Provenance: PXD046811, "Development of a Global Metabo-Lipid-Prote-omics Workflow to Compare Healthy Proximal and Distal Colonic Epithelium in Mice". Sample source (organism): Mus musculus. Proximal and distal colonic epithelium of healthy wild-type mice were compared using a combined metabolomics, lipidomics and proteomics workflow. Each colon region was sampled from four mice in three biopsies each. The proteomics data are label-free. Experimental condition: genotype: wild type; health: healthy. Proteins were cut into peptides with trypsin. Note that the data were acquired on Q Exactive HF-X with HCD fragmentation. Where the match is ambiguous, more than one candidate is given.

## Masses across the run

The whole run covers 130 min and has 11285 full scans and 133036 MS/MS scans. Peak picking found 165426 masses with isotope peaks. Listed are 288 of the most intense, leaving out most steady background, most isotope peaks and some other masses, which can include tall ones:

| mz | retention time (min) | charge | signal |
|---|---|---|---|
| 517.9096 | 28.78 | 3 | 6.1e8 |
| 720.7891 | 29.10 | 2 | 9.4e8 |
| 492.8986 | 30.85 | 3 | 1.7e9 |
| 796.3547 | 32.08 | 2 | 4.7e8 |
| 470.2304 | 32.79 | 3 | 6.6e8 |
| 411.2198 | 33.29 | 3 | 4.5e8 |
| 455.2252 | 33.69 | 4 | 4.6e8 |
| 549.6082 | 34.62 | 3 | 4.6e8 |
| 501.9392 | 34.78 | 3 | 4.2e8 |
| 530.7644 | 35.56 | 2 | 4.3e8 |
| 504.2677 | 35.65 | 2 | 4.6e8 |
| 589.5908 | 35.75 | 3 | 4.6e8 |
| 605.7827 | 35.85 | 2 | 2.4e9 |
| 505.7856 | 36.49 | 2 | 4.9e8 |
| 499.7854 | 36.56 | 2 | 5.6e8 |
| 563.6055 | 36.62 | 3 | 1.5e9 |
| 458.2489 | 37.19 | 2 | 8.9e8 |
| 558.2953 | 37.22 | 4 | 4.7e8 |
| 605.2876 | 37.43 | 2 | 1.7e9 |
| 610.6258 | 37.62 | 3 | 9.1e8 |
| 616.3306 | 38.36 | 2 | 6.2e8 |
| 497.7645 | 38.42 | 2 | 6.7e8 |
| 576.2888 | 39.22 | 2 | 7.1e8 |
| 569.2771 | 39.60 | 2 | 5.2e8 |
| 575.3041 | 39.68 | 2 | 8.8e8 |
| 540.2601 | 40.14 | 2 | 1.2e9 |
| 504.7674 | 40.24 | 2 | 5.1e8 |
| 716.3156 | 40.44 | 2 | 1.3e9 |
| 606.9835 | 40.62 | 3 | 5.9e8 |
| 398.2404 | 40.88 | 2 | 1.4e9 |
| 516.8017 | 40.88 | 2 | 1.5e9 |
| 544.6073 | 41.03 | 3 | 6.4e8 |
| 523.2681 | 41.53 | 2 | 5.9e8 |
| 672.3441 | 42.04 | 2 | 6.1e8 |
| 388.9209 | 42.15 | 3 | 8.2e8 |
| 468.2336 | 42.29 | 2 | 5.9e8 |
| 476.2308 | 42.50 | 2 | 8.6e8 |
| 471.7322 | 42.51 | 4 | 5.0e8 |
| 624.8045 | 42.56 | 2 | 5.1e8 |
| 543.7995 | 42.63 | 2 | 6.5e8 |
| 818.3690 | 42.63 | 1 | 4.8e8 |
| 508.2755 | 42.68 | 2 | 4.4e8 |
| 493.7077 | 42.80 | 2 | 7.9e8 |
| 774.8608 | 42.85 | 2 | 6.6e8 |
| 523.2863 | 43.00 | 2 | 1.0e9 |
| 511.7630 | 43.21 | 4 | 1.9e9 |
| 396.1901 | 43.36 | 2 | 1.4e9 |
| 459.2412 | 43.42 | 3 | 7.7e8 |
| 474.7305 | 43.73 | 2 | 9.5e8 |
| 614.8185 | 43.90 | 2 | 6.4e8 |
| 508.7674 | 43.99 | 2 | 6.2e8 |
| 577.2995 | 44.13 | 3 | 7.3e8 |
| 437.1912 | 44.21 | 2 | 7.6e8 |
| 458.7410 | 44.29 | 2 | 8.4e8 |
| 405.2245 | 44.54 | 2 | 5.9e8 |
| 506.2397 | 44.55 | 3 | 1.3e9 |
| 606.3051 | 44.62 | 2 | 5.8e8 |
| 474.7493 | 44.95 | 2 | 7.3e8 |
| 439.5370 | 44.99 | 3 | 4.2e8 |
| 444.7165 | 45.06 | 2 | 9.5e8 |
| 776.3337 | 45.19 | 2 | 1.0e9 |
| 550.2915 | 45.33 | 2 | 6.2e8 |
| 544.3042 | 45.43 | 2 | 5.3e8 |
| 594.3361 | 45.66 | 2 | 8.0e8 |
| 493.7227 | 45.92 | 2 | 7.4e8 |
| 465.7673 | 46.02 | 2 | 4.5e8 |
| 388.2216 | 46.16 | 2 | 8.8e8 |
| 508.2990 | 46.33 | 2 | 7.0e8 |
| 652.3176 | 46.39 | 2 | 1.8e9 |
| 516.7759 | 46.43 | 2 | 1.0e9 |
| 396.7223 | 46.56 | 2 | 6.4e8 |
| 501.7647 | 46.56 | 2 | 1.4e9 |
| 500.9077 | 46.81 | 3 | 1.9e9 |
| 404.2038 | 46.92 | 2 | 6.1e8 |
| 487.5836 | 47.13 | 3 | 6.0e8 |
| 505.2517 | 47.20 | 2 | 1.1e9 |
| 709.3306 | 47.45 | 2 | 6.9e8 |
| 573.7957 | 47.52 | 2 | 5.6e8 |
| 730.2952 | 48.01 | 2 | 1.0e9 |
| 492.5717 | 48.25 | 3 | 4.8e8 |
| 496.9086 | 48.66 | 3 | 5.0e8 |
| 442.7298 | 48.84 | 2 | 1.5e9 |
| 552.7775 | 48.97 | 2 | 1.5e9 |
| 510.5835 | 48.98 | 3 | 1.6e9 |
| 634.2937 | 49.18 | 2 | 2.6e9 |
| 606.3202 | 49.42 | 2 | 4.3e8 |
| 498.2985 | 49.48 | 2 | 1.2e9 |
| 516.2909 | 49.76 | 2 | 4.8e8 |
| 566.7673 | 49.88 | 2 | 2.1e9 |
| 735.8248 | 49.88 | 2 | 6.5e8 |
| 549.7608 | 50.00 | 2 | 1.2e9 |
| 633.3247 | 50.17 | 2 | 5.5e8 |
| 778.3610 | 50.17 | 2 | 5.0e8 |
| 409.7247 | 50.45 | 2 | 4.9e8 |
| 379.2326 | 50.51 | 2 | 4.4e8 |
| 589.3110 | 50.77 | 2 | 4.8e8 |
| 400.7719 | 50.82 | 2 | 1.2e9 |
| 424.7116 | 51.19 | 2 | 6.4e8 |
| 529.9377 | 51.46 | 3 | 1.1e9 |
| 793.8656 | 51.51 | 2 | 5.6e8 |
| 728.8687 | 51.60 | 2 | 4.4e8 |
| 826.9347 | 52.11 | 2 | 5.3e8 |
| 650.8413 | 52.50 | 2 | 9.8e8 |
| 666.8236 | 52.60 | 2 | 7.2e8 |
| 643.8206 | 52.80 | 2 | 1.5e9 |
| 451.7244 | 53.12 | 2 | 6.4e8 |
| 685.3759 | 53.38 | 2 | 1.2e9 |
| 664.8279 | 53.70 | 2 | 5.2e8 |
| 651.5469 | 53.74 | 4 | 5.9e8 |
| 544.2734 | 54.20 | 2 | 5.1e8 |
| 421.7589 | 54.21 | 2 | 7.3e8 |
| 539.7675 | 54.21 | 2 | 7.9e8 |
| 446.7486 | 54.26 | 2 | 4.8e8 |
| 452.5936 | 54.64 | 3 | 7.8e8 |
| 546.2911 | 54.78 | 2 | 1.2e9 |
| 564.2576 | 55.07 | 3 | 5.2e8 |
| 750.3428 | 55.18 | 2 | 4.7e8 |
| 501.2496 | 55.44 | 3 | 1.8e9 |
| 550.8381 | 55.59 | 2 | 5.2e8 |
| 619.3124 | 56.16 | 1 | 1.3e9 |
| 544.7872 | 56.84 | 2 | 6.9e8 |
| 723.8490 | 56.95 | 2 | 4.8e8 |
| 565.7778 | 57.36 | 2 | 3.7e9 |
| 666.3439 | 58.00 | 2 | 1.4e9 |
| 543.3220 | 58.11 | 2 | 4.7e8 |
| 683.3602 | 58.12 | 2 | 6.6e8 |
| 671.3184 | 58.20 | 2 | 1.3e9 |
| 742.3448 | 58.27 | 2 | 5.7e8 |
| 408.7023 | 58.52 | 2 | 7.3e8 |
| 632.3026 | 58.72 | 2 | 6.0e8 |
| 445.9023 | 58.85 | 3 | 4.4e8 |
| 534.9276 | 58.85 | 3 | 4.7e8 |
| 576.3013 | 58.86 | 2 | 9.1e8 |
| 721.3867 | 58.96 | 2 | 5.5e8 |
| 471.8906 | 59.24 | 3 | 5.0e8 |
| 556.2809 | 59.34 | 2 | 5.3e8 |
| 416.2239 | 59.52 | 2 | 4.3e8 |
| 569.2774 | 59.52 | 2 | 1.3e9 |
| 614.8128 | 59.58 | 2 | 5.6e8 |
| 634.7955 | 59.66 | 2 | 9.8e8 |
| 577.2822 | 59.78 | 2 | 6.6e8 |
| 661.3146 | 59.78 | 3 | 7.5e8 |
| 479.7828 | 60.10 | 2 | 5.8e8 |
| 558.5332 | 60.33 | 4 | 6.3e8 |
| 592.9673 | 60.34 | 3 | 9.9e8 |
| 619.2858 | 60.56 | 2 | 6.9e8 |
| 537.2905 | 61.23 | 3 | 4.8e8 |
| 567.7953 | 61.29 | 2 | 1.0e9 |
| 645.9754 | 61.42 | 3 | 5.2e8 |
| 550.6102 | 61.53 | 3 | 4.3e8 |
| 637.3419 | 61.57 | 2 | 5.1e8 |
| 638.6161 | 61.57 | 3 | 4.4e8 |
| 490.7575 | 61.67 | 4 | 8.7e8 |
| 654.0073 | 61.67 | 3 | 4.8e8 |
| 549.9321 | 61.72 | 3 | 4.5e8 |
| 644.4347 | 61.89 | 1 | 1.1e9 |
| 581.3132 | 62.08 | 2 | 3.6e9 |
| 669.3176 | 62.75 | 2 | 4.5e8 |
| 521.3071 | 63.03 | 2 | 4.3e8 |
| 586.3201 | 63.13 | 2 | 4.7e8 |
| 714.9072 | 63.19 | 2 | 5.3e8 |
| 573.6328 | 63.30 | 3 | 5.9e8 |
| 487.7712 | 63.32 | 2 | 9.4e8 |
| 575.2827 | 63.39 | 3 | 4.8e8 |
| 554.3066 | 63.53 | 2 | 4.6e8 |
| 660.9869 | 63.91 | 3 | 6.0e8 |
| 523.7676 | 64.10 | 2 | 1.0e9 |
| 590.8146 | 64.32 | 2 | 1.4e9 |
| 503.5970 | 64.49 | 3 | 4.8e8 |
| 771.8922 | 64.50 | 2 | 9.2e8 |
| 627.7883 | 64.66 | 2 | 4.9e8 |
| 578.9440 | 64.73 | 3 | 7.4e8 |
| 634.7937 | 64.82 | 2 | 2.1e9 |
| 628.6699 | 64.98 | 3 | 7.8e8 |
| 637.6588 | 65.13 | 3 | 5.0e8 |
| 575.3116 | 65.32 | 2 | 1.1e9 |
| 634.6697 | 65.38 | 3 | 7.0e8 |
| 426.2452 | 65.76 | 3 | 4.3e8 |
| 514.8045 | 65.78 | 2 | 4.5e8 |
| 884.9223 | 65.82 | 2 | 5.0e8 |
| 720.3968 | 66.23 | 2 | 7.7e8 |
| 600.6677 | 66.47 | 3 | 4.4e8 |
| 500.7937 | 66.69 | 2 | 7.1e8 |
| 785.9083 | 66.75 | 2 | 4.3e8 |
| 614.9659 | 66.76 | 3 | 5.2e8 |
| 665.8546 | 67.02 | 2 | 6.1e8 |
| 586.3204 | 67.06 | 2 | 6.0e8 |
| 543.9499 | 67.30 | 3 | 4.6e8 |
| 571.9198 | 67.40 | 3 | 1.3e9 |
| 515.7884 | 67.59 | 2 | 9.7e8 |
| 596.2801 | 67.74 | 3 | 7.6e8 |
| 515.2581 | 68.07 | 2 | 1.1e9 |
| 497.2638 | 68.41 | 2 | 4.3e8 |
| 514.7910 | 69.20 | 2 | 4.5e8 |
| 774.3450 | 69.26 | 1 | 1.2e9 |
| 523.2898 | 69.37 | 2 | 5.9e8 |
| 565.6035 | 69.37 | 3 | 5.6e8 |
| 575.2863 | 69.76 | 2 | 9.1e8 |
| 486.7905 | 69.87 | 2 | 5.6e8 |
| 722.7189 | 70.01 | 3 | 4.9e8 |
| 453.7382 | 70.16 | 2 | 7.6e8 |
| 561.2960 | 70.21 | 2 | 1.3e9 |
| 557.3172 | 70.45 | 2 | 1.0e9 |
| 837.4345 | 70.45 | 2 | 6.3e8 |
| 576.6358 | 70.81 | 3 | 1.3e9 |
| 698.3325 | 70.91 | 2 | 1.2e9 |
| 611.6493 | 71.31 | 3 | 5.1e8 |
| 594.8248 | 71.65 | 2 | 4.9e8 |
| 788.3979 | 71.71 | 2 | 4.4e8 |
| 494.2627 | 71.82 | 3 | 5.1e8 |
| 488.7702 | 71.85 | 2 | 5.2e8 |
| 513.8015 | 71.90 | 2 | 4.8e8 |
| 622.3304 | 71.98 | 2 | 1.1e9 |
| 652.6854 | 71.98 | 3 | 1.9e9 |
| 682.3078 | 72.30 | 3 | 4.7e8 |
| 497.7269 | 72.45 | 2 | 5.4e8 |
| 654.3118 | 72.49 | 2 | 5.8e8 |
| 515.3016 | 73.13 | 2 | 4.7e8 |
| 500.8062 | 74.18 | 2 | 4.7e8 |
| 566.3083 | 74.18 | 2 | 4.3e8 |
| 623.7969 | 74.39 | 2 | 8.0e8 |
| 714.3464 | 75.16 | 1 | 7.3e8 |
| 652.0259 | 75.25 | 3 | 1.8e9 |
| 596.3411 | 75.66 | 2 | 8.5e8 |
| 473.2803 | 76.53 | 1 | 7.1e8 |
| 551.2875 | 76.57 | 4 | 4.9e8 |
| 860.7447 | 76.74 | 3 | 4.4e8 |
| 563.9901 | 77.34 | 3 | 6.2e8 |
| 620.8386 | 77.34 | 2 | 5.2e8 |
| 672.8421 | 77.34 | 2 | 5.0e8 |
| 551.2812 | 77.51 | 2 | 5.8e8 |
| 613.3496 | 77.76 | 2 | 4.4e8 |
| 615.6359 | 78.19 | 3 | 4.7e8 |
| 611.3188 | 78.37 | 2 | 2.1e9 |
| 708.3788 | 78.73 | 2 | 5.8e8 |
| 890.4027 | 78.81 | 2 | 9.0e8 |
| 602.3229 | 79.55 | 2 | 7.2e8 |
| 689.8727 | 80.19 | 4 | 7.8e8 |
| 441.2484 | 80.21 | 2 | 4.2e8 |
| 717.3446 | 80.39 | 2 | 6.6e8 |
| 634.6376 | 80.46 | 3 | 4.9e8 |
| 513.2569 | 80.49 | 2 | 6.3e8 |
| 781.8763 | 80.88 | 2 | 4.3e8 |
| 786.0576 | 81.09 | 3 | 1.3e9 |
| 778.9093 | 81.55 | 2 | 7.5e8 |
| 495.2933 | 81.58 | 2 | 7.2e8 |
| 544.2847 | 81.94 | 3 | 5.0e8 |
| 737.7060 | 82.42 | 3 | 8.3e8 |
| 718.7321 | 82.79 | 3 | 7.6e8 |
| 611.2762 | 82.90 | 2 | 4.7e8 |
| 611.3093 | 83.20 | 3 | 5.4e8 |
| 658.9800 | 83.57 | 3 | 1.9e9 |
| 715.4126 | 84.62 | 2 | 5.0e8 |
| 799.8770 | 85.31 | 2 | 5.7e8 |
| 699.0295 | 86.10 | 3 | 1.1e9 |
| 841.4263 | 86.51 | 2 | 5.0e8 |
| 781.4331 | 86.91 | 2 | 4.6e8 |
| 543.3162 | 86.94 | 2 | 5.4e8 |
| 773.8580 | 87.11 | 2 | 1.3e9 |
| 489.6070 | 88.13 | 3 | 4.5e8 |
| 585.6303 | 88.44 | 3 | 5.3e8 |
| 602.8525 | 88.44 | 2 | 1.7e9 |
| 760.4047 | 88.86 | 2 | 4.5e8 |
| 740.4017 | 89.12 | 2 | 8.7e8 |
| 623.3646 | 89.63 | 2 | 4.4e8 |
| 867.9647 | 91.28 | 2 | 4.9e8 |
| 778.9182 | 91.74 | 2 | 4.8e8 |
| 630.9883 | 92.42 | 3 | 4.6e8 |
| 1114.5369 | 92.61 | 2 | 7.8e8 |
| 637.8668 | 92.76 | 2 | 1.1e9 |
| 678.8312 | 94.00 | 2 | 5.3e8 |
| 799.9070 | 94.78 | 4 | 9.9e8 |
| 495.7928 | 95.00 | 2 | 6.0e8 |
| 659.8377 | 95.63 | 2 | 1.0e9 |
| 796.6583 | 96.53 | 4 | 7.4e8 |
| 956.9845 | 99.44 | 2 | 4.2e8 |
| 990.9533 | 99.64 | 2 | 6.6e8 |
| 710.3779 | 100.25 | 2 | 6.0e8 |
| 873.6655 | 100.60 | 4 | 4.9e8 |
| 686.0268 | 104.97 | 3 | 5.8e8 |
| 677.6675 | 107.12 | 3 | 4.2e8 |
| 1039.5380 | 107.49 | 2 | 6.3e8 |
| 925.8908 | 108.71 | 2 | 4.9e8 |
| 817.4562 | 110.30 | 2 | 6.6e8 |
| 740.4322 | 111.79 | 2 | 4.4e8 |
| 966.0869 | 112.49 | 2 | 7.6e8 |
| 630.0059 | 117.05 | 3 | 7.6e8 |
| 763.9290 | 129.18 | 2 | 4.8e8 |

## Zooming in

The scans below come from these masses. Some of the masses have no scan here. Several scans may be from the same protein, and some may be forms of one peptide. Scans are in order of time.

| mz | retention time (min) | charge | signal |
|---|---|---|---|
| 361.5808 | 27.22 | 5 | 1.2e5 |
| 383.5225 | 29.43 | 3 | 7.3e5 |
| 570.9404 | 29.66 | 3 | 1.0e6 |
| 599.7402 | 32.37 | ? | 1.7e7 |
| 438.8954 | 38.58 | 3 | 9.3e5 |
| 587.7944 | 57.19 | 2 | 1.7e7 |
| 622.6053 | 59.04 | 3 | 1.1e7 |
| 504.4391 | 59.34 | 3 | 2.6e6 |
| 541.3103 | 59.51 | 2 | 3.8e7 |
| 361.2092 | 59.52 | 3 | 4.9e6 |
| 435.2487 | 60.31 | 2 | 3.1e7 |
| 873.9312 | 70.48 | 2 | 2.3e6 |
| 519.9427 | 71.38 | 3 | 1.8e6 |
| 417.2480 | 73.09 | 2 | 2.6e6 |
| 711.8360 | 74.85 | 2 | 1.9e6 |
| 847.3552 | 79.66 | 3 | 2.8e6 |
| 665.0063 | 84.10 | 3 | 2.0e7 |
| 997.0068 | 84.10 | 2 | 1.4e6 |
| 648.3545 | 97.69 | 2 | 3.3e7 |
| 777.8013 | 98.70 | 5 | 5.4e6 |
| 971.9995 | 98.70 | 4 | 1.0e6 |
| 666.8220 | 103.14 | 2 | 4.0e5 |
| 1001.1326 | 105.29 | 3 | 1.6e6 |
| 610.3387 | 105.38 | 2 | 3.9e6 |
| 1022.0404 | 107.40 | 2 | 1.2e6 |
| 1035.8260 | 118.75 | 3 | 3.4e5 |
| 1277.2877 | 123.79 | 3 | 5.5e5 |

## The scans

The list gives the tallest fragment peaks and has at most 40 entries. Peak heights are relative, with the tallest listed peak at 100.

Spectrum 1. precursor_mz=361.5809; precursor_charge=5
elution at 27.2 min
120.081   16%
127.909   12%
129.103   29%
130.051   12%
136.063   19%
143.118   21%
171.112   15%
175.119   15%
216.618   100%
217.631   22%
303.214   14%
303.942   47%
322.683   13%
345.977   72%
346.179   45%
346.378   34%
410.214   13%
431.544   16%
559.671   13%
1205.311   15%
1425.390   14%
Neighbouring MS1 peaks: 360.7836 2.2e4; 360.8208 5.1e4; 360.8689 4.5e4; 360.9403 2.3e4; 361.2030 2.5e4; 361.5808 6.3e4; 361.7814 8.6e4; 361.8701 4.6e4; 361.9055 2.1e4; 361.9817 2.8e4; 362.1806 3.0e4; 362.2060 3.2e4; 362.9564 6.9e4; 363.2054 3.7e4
Possible sequences: unassigned

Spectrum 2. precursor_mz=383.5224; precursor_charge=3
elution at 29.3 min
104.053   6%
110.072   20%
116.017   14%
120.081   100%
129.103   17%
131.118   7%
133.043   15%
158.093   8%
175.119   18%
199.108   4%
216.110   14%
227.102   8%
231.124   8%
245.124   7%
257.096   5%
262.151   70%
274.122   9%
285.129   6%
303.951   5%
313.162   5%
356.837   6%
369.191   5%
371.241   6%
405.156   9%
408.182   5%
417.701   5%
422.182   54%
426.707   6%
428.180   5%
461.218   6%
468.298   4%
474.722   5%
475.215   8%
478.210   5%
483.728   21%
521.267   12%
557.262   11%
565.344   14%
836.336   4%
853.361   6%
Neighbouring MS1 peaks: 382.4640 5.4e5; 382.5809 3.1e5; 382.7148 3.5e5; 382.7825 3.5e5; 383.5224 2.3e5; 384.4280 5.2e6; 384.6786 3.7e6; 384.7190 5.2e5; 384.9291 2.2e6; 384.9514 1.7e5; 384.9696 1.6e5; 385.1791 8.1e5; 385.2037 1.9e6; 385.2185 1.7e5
Possible sequences:
1. MAEHDPPPVR (90%)
Peak assignments: 104.053 imm M; 110.072 imm H; 158.093 y1-NH3+; 175.119 y1+; 371.241 y3+; 468.298 y4+; 565.344 y5+

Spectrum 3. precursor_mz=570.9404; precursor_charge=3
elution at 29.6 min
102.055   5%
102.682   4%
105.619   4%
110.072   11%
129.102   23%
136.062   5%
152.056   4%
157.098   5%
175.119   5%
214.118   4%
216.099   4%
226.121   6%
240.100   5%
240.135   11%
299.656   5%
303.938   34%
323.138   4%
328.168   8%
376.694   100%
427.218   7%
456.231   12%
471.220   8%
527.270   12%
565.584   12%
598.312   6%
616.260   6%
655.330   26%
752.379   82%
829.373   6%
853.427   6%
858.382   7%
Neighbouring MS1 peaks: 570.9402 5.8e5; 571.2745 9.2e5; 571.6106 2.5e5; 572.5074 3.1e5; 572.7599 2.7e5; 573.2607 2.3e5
Possible sequences:
1. EKDQDELTPGAAGHSR (99%)
Peak assignments: 102.055 a1+; 110.072 imm H; 175.119 y1+; 226.121 PGA internal; 240.135 b2-H2O+; 299.656 y6++; 328.168 y7++; 376.694 y8++; 427.218 y9++; 456.231 y4+; 471.220 b8-H2O++; 527.270 y5+; 598.312 y6+; 616.260 b5+; 655.330 y7+; 752.379 y8+; 853.427 y9+; 858.382 b7+

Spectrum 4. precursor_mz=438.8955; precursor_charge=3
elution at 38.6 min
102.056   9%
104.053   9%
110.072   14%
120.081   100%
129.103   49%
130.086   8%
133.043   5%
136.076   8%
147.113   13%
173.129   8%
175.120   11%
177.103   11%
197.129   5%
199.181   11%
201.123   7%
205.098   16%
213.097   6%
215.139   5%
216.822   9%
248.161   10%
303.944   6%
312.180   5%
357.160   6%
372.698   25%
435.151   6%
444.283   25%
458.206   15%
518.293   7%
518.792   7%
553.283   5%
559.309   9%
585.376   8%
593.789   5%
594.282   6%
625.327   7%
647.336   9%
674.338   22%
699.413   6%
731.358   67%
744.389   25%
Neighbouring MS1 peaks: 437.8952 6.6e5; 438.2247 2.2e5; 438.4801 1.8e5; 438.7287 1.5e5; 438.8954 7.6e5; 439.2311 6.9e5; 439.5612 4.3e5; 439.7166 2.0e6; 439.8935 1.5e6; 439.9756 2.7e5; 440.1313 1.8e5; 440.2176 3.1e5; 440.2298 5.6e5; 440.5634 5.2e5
Possible sequences:
1. C[Carbamidomethyl]PVTIPEDQKK (99%)
Peak assignments: 102.056 imm E; 129.103 y1-H2O+; 130.086 y1-NH3+; 133.043 a1+; 147.113 y1+; 357.160 b3+; 372.698 y6++; 458.206 b4+; 518.293 y4+; 553.283 b5-H2O+; 647.336 y5+; 744.389 y6+
Apparently also in the isolation window: FGDDPVTK (2+, m/z 439.72): 205.098 b2+; 248.161 y2+; 435.151 b4+; 444.283 y4+; 559.309 y5+; 674.338 y6+; 731.358 y7+

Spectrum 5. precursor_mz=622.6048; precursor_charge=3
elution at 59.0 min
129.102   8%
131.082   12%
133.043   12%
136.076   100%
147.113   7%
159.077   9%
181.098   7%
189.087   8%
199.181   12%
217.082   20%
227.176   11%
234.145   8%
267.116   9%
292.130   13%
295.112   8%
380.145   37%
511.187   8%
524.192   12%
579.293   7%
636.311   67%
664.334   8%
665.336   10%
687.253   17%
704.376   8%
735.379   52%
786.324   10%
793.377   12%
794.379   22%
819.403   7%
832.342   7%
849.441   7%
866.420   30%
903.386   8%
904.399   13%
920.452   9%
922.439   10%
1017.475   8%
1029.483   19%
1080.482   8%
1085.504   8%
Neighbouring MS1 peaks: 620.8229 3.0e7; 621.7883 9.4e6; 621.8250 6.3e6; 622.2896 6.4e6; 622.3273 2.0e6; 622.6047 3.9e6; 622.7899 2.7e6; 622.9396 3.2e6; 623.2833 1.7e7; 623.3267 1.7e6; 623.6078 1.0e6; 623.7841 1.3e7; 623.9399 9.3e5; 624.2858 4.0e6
Possible sequences:
1. HPEC[Carbamidomethyl]YVC[Carbamidomethyl]TDC[Carbamidomethyl]GINLK (99%)
Peak assignments: 129.102 y1-H2O+; 133.043 imm C(cam); 136.076 imm Y; 147.113 y1+; 524.192 b4+; 687.253 b5+; 704.376 y6+; 786.324 b6+; 819.403 y7+; 920.452 y8+; 1080.482 y9+
Apparently also in the isolation window: TDYMVGSYGPR (2+, m/z 623.28): 217.082 b2+; 380.145 b3+; 511.187 b4+; 579.293 y5+; 636.311 y6+; 735.379 y7+; 866.420 y8+; 1029.483 y9+

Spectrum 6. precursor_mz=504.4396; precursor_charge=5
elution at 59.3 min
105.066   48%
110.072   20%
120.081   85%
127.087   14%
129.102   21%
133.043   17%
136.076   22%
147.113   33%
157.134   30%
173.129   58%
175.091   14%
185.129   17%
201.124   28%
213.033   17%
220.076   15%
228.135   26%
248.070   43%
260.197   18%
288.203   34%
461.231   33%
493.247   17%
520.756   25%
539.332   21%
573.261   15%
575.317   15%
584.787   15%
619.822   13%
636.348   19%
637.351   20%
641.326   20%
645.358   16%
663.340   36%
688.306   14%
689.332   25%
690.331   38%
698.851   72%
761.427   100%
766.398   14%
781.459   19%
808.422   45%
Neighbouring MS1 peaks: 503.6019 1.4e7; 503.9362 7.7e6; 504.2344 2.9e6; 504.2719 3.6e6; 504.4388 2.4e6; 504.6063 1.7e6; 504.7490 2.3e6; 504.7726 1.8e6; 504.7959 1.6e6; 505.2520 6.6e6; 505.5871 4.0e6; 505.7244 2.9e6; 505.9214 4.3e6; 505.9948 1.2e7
Possible sequences:
1. GHDPSAHVLAC[Carbamidomethyl]FGGAGGQHAC[Carbamidomethyl]AIAR picked at isotope +1 (40%)
2. anything else (60%)
Peak assignments: 110.072 imm H; 120.081 imm F; 133.043 imm C(cam); 493.247 b10++; 520.756 y10++; 573.261 b11++; 584.787 y12++

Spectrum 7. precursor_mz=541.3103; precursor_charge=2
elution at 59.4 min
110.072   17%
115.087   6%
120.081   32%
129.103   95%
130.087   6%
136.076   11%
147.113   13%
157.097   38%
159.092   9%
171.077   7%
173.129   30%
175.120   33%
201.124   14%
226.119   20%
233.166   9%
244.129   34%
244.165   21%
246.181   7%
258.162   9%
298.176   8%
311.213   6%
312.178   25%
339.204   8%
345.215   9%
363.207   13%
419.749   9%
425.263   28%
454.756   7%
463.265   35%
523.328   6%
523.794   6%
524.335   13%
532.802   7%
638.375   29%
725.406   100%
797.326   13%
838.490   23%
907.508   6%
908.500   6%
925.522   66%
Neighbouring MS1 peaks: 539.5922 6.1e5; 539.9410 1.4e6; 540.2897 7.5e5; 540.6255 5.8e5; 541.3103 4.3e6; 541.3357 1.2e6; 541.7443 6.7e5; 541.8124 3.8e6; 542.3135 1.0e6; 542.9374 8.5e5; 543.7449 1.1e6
Possible sequences:
1. GVSLSNVIHR (99%)
Peak assignments: 110.072 imm H; 129.103 a2+; 157.097 b2+; 173.129 SL-CO internal; 175.120 y1+; 201.124 SL internal; 226.119 b3-H2O+; 244.129 b3+; 312.178 y2+; 339.204 b4-H2O+; 363.207 y6++; 419.749 y7++; 425.263 y3+; 454.756 y8-NH3++; 463.265 y8++; 524.335 y4+; 532.802 precursor-NH3++; 638.375 y5+; 725.406 y6+; 838.490 y7+; 907.508 b9+; 908.500 y8-NH3+; 925.522 y8+

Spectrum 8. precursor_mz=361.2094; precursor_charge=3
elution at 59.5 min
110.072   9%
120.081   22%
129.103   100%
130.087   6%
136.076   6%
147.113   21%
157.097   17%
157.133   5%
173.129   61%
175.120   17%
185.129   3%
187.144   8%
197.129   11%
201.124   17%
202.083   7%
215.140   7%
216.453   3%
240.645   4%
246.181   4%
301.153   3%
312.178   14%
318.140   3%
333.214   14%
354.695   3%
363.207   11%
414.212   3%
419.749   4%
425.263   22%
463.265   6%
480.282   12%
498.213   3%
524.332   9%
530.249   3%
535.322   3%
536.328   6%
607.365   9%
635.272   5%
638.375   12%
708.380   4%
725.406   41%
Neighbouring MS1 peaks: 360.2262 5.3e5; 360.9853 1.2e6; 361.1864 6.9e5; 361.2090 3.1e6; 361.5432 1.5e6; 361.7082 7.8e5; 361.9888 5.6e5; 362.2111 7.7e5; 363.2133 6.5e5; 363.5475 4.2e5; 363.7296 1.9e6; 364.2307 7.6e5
Same neutral mass as scan 7, at another charge and at about the same time. Recurring here: that scan's y2+, y3+, y4+, y5+, y6+, y6++, y7++ and y8++.
Possible sequences:
1. GVSLSNVIHR (99%)
Peak assignments: 110.072 imm H; 129.103 a2+; 157.097 b2+; 173.129 SL-CO internal; 175.120 y1+; 201.124 SL internal; 202.083 SN internal; 301.153 SNV internal; 312.178 y2+; 354.695 y6-NH3++; 363.207 y6++; 419.749 y7++; 425.263 y3+; 463.265 y8++; 524.332 y4+; 638.375 y5+; 708.380 y6-NH3+; 725.406 y6+

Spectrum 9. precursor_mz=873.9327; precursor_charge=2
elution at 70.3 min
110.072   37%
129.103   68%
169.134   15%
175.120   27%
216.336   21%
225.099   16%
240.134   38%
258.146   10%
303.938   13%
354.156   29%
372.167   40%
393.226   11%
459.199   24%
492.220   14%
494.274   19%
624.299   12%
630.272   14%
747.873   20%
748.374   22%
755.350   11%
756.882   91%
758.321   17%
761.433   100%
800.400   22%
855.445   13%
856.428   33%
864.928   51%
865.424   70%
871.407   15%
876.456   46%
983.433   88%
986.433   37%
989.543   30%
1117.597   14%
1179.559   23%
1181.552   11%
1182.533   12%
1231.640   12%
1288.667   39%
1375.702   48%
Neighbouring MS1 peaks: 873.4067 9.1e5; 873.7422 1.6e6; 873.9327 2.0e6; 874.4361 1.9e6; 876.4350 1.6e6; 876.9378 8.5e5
Possible sequences:
1. FSHSGNQLDGPITAFR (99%)
Peak assignments: 110.072 imm H; 175.120 y1+; 225.099 SH internal; 354.156 b3-H2O+; 372.167 b3+; 393.226 y3+; 459.199 b4+; 494.274 y4+; 630.272 b6+; 747.873 y14-H2O++; 748.374 y14-NH3++; 756.882 y14++; 758.321 b7+; 761.433 y7+; 800.400 y15++; 864.928 precursor-H2O++; 865.424 precursor-NH3++; 871.407 b8+; 876.456 y8+; 986.433 b9+; 989.543 y9+; 1117.597 y10+; 1231.640 y11+; 1288.667 y12+; 1375.702 y13+

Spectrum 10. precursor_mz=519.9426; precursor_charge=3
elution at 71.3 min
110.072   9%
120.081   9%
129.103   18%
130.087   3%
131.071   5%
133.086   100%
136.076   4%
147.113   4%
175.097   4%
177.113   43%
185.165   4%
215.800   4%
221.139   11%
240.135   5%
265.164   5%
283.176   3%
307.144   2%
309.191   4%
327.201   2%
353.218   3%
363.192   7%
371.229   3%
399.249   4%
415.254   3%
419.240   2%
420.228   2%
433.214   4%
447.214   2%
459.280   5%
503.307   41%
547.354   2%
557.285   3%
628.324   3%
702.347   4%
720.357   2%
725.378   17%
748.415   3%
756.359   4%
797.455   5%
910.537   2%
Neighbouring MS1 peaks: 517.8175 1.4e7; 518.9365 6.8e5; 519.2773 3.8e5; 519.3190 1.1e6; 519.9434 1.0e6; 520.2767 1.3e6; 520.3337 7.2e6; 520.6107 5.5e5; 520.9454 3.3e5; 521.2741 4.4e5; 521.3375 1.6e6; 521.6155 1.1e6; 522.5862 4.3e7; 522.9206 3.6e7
Possible sequences:
1. EKLDSFLPAHLC[Carbamidomethyl]K (99%)
Peak assignments: 110.072 imm H; 120.081 imm F; 129.103 y1-H2O+; 130.087 y1-NH3+; 147.113 y1+; 177.113 b3-H2O++; 240.135 b2-H2O+; 307.144 y2+; 353.218 b3-H2O+; 363.192 y6++; 371.229 b3+; 419.240 LPAH internal; 420.228 y3+; 557.285 y4+; 628.324 y5+; 702.347 b6-H2O+; 720.357 b6+; 725.378 y6+

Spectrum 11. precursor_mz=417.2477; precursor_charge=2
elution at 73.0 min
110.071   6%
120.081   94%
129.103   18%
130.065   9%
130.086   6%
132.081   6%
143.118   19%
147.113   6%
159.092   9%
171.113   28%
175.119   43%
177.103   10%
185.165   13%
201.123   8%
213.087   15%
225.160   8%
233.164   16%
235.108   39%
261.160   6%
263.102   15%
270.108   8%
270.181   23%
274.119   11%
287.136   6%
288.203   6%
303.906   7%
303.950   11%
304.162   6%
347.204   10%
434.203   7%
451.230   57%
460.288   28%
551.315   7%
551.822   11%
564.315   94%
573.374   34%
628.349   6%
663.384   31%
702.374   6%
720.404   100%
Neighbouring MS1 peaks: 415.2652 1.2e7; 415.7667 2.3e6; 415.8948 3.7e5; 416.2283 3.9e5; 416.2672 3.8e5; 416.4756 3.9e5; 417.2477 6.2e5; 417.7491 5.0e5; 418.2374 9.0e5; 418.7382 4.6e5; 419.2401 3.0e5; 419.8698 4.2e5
Possible sequences:
1. LGVLFER (99%)
Peak assignments: 120.081 imm F; 143.118 a2+; 171.113 b2+; 175.119 y1+; 233.164 LF-CO internal; 261.160 LF internal; 270.181 b3+; 287.136 y2-NH3+; 304.162 y2+; 434.203 y3-NH3+; 451.230 y3+; 564.315 y4+; 663.384 y5+; 720.404 y6+

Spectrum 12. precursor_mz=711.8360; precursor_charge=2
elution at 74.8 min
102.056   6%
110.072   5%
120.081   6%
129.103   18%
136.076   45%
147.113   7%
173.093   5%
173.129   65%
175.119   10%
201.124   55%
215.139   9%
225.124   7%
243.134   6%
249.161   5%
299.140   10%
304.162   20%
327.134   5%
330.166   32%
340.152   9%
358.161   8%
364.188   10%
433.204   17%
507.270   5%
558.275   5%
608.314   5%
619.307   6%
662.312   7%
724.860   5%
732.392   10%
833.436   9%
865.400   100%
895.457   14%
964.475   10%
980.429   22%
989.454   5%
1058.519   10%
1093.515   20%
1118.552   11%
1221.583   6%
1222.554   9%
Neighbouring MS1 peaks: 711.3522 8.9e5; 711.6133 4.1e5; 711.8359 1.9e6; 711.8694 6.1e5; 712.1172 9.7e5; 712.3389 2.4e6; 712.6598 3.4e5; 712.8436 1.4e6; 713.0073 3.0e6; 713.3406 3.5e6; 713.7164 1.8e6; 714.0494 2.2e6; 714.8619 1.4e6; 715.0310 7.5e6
Possible sequences:
1. SLELDPC[Carbamidomethyl]TGFQR (99%)
Peak assignments: 102.056 imm E; 120.081 imm F; 173.129 a2+; 175.119 y1+; 201.124 b2+; 215.139 LE-CO internal; 225.124 LE-H2O internal; 243.134 LE internal; 330.166 b3+; 340.152 ELD-H2O internal; 358.161 ELD internal; 433.204 y7++; 507.270 y4+; 558.275 b5+; 608.314 y5+; 865.400 y7+; 980.429 y8+; 1093.515 y9+; 1222.554 y10+

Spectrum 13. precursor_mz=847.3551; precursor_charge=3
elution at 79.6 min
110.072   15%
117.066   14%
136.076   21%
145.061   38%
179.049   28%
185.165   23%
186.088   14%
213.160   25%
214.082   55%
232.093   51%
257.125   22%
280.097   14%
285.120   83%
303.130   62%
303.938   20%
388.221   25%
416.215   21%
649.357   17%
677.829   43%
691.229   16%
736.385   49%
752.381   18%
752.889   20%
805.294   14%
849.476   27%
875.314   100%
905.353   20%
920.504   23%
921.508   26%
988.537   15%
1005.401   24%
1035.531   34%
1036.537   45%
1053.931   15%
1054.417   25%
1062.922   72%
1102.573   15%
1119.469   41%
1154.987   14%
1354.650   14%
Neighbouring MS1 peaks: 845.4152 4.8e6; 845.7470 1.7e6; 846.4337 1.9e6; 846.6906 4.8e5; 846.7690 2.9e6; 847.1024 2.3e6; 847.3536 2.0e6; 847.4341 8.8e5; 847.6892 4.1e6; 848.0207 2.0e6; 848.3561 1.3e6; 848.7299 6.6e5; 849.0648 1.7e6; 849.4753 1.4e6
Possible sequences:
1. SGSAIDSISLHW[Dioxidation]DTYPSHC[Carbamidomethyl]NTC[Carbamidomethyl] (80%)
2. anything else (20%)
Peak assignments: 110.072 imm H; 117.066 a2+; 136.076 imm Y; 145.061 b2+; 179.049 y1+; 214.082 b3-H2O+; 232.093 b3+; 280.097 y2+; 285.120 b4-H2O+; 303.130 b4+; 388.221 a5+; 416.215 b5+; 691.229 y5+; 805.294 y12++; 875.314 y7+; 905.353 y14++; 1054.417 y17-NH3++; 1062.922 y17++; 1119.469 y18++; 1154.987 y19++

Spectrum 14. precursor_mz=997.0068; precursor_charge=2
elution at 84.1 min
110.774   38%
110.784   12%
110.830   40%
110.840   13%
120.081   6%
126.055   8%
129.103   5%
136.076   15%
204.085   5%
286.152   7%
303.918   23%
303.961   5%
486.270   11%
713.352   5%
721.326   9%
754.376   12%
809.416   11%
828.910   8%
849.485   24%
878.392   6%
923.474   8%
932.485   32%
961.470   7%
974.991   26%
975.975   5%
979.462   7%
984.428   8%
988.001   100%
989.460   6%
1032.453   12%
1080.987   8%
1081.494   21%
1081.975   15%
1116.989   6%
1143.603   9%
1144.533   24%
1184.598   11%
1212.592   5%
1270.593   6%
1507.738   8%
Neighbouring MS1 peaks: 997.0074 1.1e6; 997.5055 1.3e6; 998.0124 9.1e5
Possible sequences:
1. ERVTPPEGYDVVTVFRE (90%)
Peak assignments: 120.081 imm F; 136.076 imm Y; 286.152 b2+; 486.270 b4+; 713.352 b13-H2O++; 754.376 y13++; 809.416 b7+; 849.485 y7+; 923.474 b16++; 932.485 y16++; 988.001 precursor-H2O++; 1144.533 b10+; 1184.598 y10+; 1507.738 y13+

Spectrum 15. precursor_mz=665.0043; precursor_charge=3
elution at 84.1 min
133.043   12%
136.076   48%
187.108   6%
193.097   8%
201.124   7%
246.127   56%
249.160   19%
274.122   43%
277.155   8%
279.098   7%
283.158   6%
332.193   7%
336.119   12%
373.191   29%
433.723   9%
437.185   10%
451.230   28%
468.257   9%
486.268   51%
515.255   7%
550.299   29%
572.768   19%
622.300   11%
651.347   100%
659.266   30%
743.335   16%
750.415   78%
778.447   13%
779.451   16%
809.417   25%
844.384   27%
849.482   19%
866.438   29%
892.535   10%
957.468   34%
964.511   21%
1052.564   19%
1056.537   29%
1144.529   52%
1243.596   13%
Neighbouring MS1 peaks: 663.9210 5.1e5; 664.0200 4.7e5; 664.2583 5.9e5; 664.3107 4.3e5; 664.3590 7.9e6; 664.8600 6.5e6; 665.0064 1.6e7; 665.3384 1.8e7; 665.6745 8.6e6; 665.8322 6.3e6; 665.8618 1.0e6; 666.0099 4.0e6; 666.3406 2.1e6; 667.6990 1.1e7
The same neutral mass as scan 14, in a different charge state and at about the same time. The peaks in common include scan 14's b4+, b7+, b10+ and y7+.
Possible sequences:
1. ERVTPPEGYDVVTVFRE (99%)
Peak assignments: 136.076 imm Y; 201.124 VT internal; 279.098 YD internal; 283.158 b5-H2O++; 336.119 GYD internal; 433.723 b8++; 451.230 y3+; 468.257 b4-H2O+; 486.268 b4+; 515.255 b9++; 550.299 y4+; 572.768 b10++; 622.300 b11++; 651.347 y5+; 659.266 PPEGYD internal; 750.415 y6+; 809.417 b7+; 849.482 y7+; 866.438 b8+; 964.511 y8+; 1144.529 b10+; 1243.596 b11+
Apparently also in the isolation window: C[Carbamidomethyl]LVLTGFGGYDK (2+, m/z 665.33): 274.122 b2+; 373.191 b3+; 743.335 y7+; 844.384 y8+; 957.468 y9+; 1056.537 y10+

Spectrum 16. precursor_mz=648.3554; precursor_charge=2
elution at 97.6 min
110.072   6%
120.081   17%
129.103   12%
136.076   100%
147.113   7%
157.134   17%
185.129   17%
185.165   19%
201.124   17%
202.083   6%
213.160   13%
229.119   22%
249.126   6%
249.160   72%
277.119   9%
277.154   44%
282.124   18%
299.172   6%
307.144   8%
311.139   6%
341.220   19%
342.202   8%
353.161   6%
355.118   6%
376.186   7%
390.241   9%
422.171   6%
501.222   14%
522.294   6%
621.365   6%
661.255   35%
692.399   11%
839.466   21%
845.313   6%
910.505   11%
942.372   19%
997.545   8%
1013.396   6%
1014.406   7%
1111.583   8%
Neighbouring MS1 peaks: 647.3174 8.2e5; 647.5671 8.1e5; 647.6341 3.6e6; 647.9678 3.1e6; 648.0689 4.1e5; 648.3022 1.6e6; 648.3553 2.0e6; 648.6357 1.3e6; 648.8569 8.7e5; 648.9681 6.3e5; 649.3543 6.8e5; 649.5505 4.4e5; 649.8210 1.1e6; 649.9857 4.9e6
Possible sequences:
1. LANSAFAVDLFK (99%)
Peak assignments: 120.081 imm F; 129.103 y1-H2O+; 147.113 y1+; 157.134 a2+; 185.129 b2+; 277.154 y2-NH3+; 299.172 b3+; 376.186 DLF internal; 390.241 y3-NH3+; 522.294 y4+; 621.365 y5+; 692.399 y6+; 839.466 y7+; 910.505 y8+; 997.545 y9+; 1111.583 y10+

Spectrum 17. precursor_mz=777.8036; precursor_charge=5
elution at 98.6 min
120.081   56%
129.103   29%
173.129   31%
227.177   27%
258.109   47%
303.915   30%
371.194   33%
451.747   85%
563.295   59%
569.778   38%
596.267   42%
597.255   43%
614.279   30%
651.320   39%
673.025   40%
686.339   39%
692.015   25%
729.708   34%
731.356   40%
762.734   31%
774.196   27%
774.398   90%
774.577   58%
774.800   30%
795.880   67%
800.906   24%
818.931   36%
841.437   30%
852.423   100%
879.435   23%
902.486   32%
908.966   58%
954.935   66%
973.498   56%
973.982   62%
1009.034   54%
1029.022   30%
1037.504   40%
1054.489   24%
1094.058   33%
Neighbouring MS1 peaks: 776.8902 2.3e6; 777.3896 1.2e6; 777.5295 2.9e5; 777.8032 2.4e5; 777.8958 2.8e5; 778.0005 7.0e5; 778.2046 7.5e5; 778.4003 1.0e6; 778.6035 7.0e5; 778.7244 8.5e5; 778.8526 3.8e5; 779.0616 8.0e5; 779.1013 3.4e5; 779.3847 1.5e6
Possible sequences:
1. QELNEPPKQSTSFLVLQEILESDGKGDPNKPSGFR (90%)
Peak assignments: 120.081 imm F; 227.177 IL internal; 258.109 b2+; 371.194 b3+; 451.747 y8++; 563.295 y5+; 596.267 b5-H2O+; 597.255 b5-NH3+; 614.279 b5+; 692.015 y19+++; 729.708 y20+++; 731.356 y14++; 762.734 y21+++; 774.196 precursor-H2O^5; 774.398 precursor-NH3^5; 795.880 y15++; 852.423 y16++; 902.486 y8+; 908.966 y17++; 1094.058 y20++

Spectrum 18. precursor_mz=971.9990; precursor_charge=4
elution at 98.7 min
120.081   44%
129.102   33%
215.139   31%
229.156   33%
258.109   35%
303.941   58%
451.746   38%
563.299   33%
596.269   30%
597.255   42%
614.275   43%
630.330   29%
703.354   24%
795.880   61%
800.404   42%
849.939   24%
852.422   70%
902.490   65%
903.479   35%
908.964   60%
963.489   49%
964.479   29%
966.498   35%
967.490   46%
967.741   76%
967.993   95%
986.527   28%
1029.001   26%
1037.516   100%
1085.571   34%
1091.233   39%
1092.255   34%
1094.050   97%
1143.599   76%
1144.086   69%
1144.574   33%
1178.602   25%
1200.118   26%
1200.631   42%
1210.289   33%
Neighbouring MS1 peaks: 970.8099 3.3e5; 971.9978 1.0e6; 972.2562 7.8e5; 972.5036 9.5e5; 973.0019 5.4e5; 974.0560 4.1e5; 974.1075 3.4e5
The same neutral mass as scan 17, at another charge and at about the same time. Shared peaks include scan 17's b5+, y5+, y8+, y8++, y15++, y16++, y17++ and y20++.
Possible sequences:
1. QELNEPPKQSTSFLVLQEILESDGKGDPNKPSGFR (90%)
Peak assignments: 120.081 imm F; 258.109 b2+; 451.746 y8++; 563.299 y5+; 596.269 b5-H2O+; 597.255 b5-NH3+; 614.275 b5+; 630.330 y12++; 795.880 y15++; 800.404 b14++; 849.939 b15++; 852.422 y16++; 902.490 y8+; 908.964 y17++; 964.479 y18-H2O++; 967.490 precursor-H2O++++; 967.741 precursor-NH3++++; 967.993 precursor-NH3++++ isotope; 1029.001 y19-NH3++; 1037.516 y19++; 1091.233 y30+++; 1094.050 y20++; 1143.599 y21++

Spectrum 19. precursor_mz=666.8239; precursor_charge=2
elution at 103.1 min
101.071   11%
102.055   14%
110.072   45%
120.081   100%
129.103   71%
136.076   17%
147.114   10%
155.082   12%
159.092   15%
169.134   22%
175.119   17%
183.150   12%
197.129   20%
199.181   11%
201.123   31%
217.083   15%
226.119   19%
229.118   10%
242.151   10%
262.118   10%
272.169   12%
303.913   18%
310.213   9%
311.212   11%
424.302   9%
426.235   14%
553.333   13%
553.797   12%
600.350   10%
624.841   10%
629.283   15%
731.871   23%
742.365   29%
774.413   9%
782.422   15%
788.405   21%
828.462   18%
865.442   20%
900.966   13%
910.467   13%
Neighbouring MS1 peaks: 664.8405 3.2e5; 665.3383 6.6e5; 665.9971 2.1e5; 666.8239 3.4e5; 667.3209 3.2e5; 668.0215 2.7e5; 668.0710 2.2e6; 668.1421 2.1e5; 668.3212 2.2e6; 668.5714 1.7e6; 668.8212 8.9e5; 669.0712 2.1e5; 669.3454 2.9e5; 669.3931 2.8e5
Possible sequences:
1. TDFNILYGMMK (90%)
Peak assignments: 120.081 imm F; 129.103 y1-H2O+; 136.076 imm Y; 147.114 y1+; 217.083 b2+; 629.283 y5+; 742.365 y6+

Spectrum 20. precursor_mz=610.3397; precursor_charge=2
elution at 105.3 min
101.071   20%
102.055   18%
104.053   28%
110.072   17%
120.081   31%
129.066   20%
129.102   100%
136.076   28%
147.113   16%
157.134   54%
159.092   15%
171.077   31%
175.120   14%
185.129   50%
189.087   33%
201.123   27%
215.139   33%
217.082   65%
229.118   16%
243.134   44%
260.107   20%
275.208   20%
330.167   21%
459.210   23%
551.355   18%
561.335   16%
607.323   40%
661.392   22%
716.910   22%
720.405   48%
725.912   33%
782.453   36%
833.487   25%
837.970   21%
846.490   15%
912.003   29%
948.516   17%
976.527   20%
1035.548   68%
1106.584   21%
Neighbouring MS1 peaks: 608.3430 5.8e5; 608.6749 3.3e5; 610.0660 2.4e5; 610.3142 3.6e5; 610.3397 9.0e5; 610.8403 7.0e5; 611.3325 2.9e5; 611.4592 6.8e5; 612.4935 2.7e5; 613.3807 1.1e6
Possible sequences:
1. EKEILFTPSR (65%)
2. KEEILFTPSR (10%)
3. anything else (25%)
Peak assignments, assuming the first: 102.055 a1+; 120.081 imm F; 175.120 y1+; 607.323 y5+; 720.405 y6+; 833.487 y7+

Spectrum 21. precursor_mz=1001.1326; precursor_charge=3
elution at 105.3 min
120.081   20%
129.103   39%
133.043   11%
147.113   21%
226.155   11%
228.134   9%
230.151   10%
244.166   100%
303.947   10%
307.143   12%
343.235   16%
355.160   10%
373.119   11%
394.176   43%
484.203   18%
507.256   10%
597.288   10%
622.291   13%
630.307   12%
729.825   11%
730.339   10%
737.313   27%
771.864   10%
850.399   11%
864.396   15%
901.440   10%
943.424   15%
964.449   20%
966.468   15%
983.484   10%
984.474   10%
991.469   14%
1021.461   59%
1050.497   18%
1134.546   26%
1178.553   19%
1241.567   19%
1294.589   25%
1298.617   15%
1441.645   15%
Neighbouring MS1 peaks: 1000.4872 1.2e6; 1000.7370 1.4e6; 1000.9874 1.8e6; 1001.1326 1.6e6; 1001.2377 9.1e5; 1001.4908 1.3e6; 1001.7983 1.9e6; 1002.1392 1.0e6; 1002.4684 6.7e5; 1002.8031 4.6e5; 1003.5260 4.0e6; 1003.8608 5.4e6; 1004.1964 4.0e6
Possible sequences:
1. TDTKPVQMMNLEATFC[Carbamidomethyl]LGNIDDISC[Carbamidomethyl]K (99%)
Peak assignments: 120.081 imm F; 129.103 y1-H2O+; 133.043 imm C(cam); 147.113 y1+; 226.155 KP internal; 228.134 VQ internal; 230.151 TK internal; 307.143 y2+; 394.176 y3+; 507.256 y4+; 622.291 y5+; 630.307 b11++; 730.339 b13++; 737.313 y6+; 771.864 y13++; 850.399 y7+; 901.440 b8+; 964.449 y8+; 1021.461 y9+; 1134.546 y10+; 1294.589 y11+; 1441.645 y12+

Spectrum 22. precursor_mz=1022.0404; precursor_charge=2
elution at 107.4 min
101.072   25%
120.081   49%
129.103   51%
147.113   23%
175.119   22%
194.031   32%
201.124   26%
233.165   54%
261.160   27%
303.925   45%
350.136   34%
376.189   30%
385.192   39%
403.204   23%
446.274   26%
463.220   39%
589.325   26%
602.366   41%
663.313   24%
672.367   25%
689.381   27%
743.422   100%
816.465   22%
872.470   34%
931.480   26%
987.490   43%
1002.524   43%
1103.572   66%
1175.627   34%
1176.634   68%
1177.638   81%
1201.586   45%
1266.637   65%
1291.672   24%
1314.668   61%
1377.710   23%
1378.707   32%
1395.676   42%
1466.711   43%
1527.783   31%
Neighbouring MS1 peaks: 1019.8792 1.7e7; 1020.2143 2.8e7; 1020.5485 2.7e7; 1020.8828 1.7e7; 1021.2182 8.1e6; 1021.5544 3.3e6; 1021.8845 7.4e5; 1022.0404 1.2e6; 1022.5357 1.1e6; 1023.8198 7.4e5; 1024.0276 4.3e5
Possible sequences:
1. AMVTINVLDVDEPPVFQR (90%)
Peak assignments: 101.072 imm Q; 120.081 imm F; 175.119 y1+; 385.192 b4-H2O+; 403.204 b4+; 743.422 y6+; 872.470 y7+; 987.490 y8+; 1201.586 y10+; 1314.668 y11+; 1527.783 y13+

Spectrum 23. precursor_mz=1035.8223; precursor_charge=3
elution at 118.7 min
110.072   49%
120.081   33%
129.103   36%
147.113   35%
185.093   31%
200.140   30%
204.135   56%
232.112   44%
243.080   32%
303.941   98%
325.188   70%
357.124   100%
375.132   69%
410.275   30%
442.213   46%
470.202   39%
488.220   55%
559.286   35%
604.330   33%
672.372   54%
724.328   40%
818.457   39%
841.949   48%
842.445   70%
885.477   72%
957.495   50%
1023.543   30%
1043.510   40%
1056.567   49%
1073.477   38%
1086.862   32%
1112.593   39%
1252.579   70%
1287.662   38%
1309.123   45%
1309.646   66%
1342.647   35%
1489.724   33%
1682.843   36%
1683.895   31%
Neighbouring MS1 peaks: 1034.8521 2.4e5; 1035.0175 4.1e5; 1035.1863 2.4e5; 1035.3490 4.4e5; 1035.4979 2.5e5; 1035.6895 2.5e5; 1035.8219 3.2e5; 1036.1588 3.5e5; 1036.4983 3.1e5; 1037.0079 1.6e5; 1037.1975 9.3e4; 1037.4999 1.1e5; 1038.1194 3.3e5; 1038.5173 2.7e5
Possible sequences:
1. EMNLIATDAEHVYQFDDFFTLQDTLK picked at isotope +1 (90%)
Peak assignments: 110.072 imm H; 120.081 imm F; 129.103 y1-H2O+; 147.113 y1+; 243.080 b2-H2O+; 357.124 b3-H2O+; 375.132 b3+; 470.202 b4-H2O+; 488.220 b4+; 604.330 y5+; 818.457 y7+; 1112.593 y9+; 1252.579 y21++; 1309.123 y22++; 1342.647 y11+; 1489.724 y12+

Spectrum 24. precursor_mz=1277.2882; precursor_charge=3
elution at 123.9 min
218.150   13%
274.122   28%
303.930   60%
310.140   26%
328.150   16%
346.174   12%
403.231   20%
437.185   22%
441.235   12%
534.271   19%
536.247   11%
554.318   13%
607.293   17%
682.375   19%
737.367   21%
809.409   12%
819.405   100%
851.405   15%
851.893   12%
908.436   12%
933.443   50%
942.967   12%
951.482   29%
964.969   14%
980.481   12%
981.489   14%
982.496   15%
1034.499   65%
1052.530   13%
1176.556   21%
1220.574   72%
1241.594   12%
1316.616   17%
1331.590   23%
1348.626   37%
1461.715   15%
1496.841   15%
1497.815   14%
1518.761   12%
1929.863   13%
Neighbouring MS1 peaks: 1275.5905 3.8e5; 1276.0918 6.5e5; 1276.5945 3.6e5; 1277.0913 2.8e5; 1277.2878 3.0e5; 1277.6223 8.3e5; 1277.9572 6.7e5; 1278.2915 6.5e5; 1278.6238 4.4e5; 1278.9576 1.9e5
Possible sequences:
1. DVEDESTGLEKIEQQLNPETLLQWTNPSTMANAK (90%)
Peak assignments: 218.150 y2+; 310.140 PET-H2O internal; 328.150 PET internal; 403.231 y4+; 441.235 PETL internal; 534.271 y5+; 554.318 PETLL internal; 682.375 PETLLQ internal; 819.405 y8+; 851.405 b15++; 933.443 y9+; 942.967 y17-NH3++; 951.482 y17++; 964.969 b17++; 1034.499 y10+; 1176.556 b21-NH3++; 1220.574 y11+; 1241.594 b22++; 1316.616 b12+; 1331.590 y12-NH3+; 1348.626 y12+; 1461.715 y13+; 1518.761 y27-H2O++

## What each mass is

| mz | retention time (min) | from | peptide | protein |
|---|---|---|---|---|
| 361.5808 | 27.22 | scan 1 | not assigned | - |
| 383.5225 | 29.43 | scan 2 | MAEHDPPPVR | Ifngr1 |
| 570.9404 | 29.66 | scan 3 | EKDQDELTPGAAGHSR | Safb2 |
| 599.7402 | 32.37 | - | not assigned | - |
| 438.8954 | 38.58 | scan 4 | C[Carbamidomethyl]PVTIPEDQKK | Parn |
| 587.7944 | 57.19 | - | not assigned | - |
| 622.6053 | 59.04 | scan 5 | HPEC[Carbamidomethyl]YVC[Carbamidomethyl]TDC[Carbamidomethyl]GINLK | Pdlim1 |
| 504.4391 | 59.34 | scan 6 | GHDPSAHVLAC[Carbamidomethyl]FGGAGGQHAC[Carbamidomethyl]AIAR picked at isotope +1 (only a guess) | Oplah, if the peptide is right |
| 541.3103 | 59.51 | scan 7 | GVSLSNVIHR | Serpinb5 |
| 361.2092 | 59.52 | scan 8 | GVSLSNVIHR | Serpinb5 |
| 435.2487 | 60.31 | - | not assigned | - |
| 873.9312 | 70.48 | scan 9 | FSHSGNQLDGPITAFR | Zg16 |
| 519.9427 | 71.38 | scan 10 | EKLDSFLPAHLC[Carbamidomethyl]K | Frmd8 |
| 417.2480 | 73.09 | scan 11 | LGVLFER | Col28a1 |
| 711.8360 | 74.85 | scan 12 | SLELDPC[Carbamidomethyl]TGFQR | Parn |
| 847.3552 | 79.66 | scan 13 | SGSAIDSISLHW[Dioxidation]DTYPSHC[Carbamidomethyl]NTC[Carbamidomethyl] (uncertain) | Zg16, if the peptide is right |
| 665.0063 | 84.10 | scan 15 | ERVTPPEGYDVVTVFRE | Pdlim1 |
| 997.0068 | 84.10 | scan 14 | ERVTPPEGYDVVTVFRE | Pdlim1 |
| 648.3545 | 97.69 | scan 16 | LANSAFAVDLFK | Serpinb5 |
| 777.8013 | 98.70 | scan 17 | QELNEPPKQSTSFLVLQEILESDGKGDPNKPSGFR | Pdlim1 |
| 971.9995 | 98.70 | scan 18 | QELNEPPKQSTSFLVLQEILESDGKGDPNKPSGFR | Pdlim1 |
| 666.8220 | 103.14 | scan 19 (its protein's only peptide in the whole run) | TDFNILYGMMK | Mgat5 (rests on one peptide) |
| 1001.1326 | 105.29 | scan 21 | TDTKPVQMMNLEATFC[Carbamidomethyl]LGNIDDISC[Carbamidomethyl]K | Serpinb5 |
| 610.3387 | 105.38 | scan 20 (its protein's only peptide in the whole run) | EKEILFTPSR (uncertain) | Cc2d2a, if the peptide is right (rests on one peptide) |
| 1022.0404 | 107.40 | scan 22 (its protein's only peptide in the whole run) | AMVTINVLDVDEPPVFQR | Cdh5 (rests on one peptide) |
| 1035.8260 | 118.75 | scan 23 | EMNLIATDAEHVYQFDDFFTLQDTLK picked at isotope +1 | Col28a1 |
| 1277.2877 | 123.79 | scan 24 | DVEDESTGLEKIEQQLNPETLLQWTNPSTMANAK | Serpinb5 |

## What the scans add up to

- Scans 4 and 12: 2 peptides of Poly(A)-specific ribonuclease PARN (Parn, Q8VDG3). These scans cover residues 162-172 and 192-203 of its 624 residues.
- Scans 5, 14, 15, 17 and 18: 3 peptides of PDZ and LIM domain protein 1 (Pdlim1, O70400). These scans cover residues 202-236, 278-292 and 311-327 of its 327 residues.
- Scans 7, 8, 16, 21 and 24: 4 peptides of Serpin B5 (Serpinb5, P70124). These scans cover residues 6-17, 190-215, 235-268 and 312-321 of its 375 residues.
- Scans 11 and 23: 2 peptides of Collagen alpha-1(XXVIII) chain (Col28a1, Q2UY11). These scans cover residues 227-233 and 948-973 of its 1141 residues.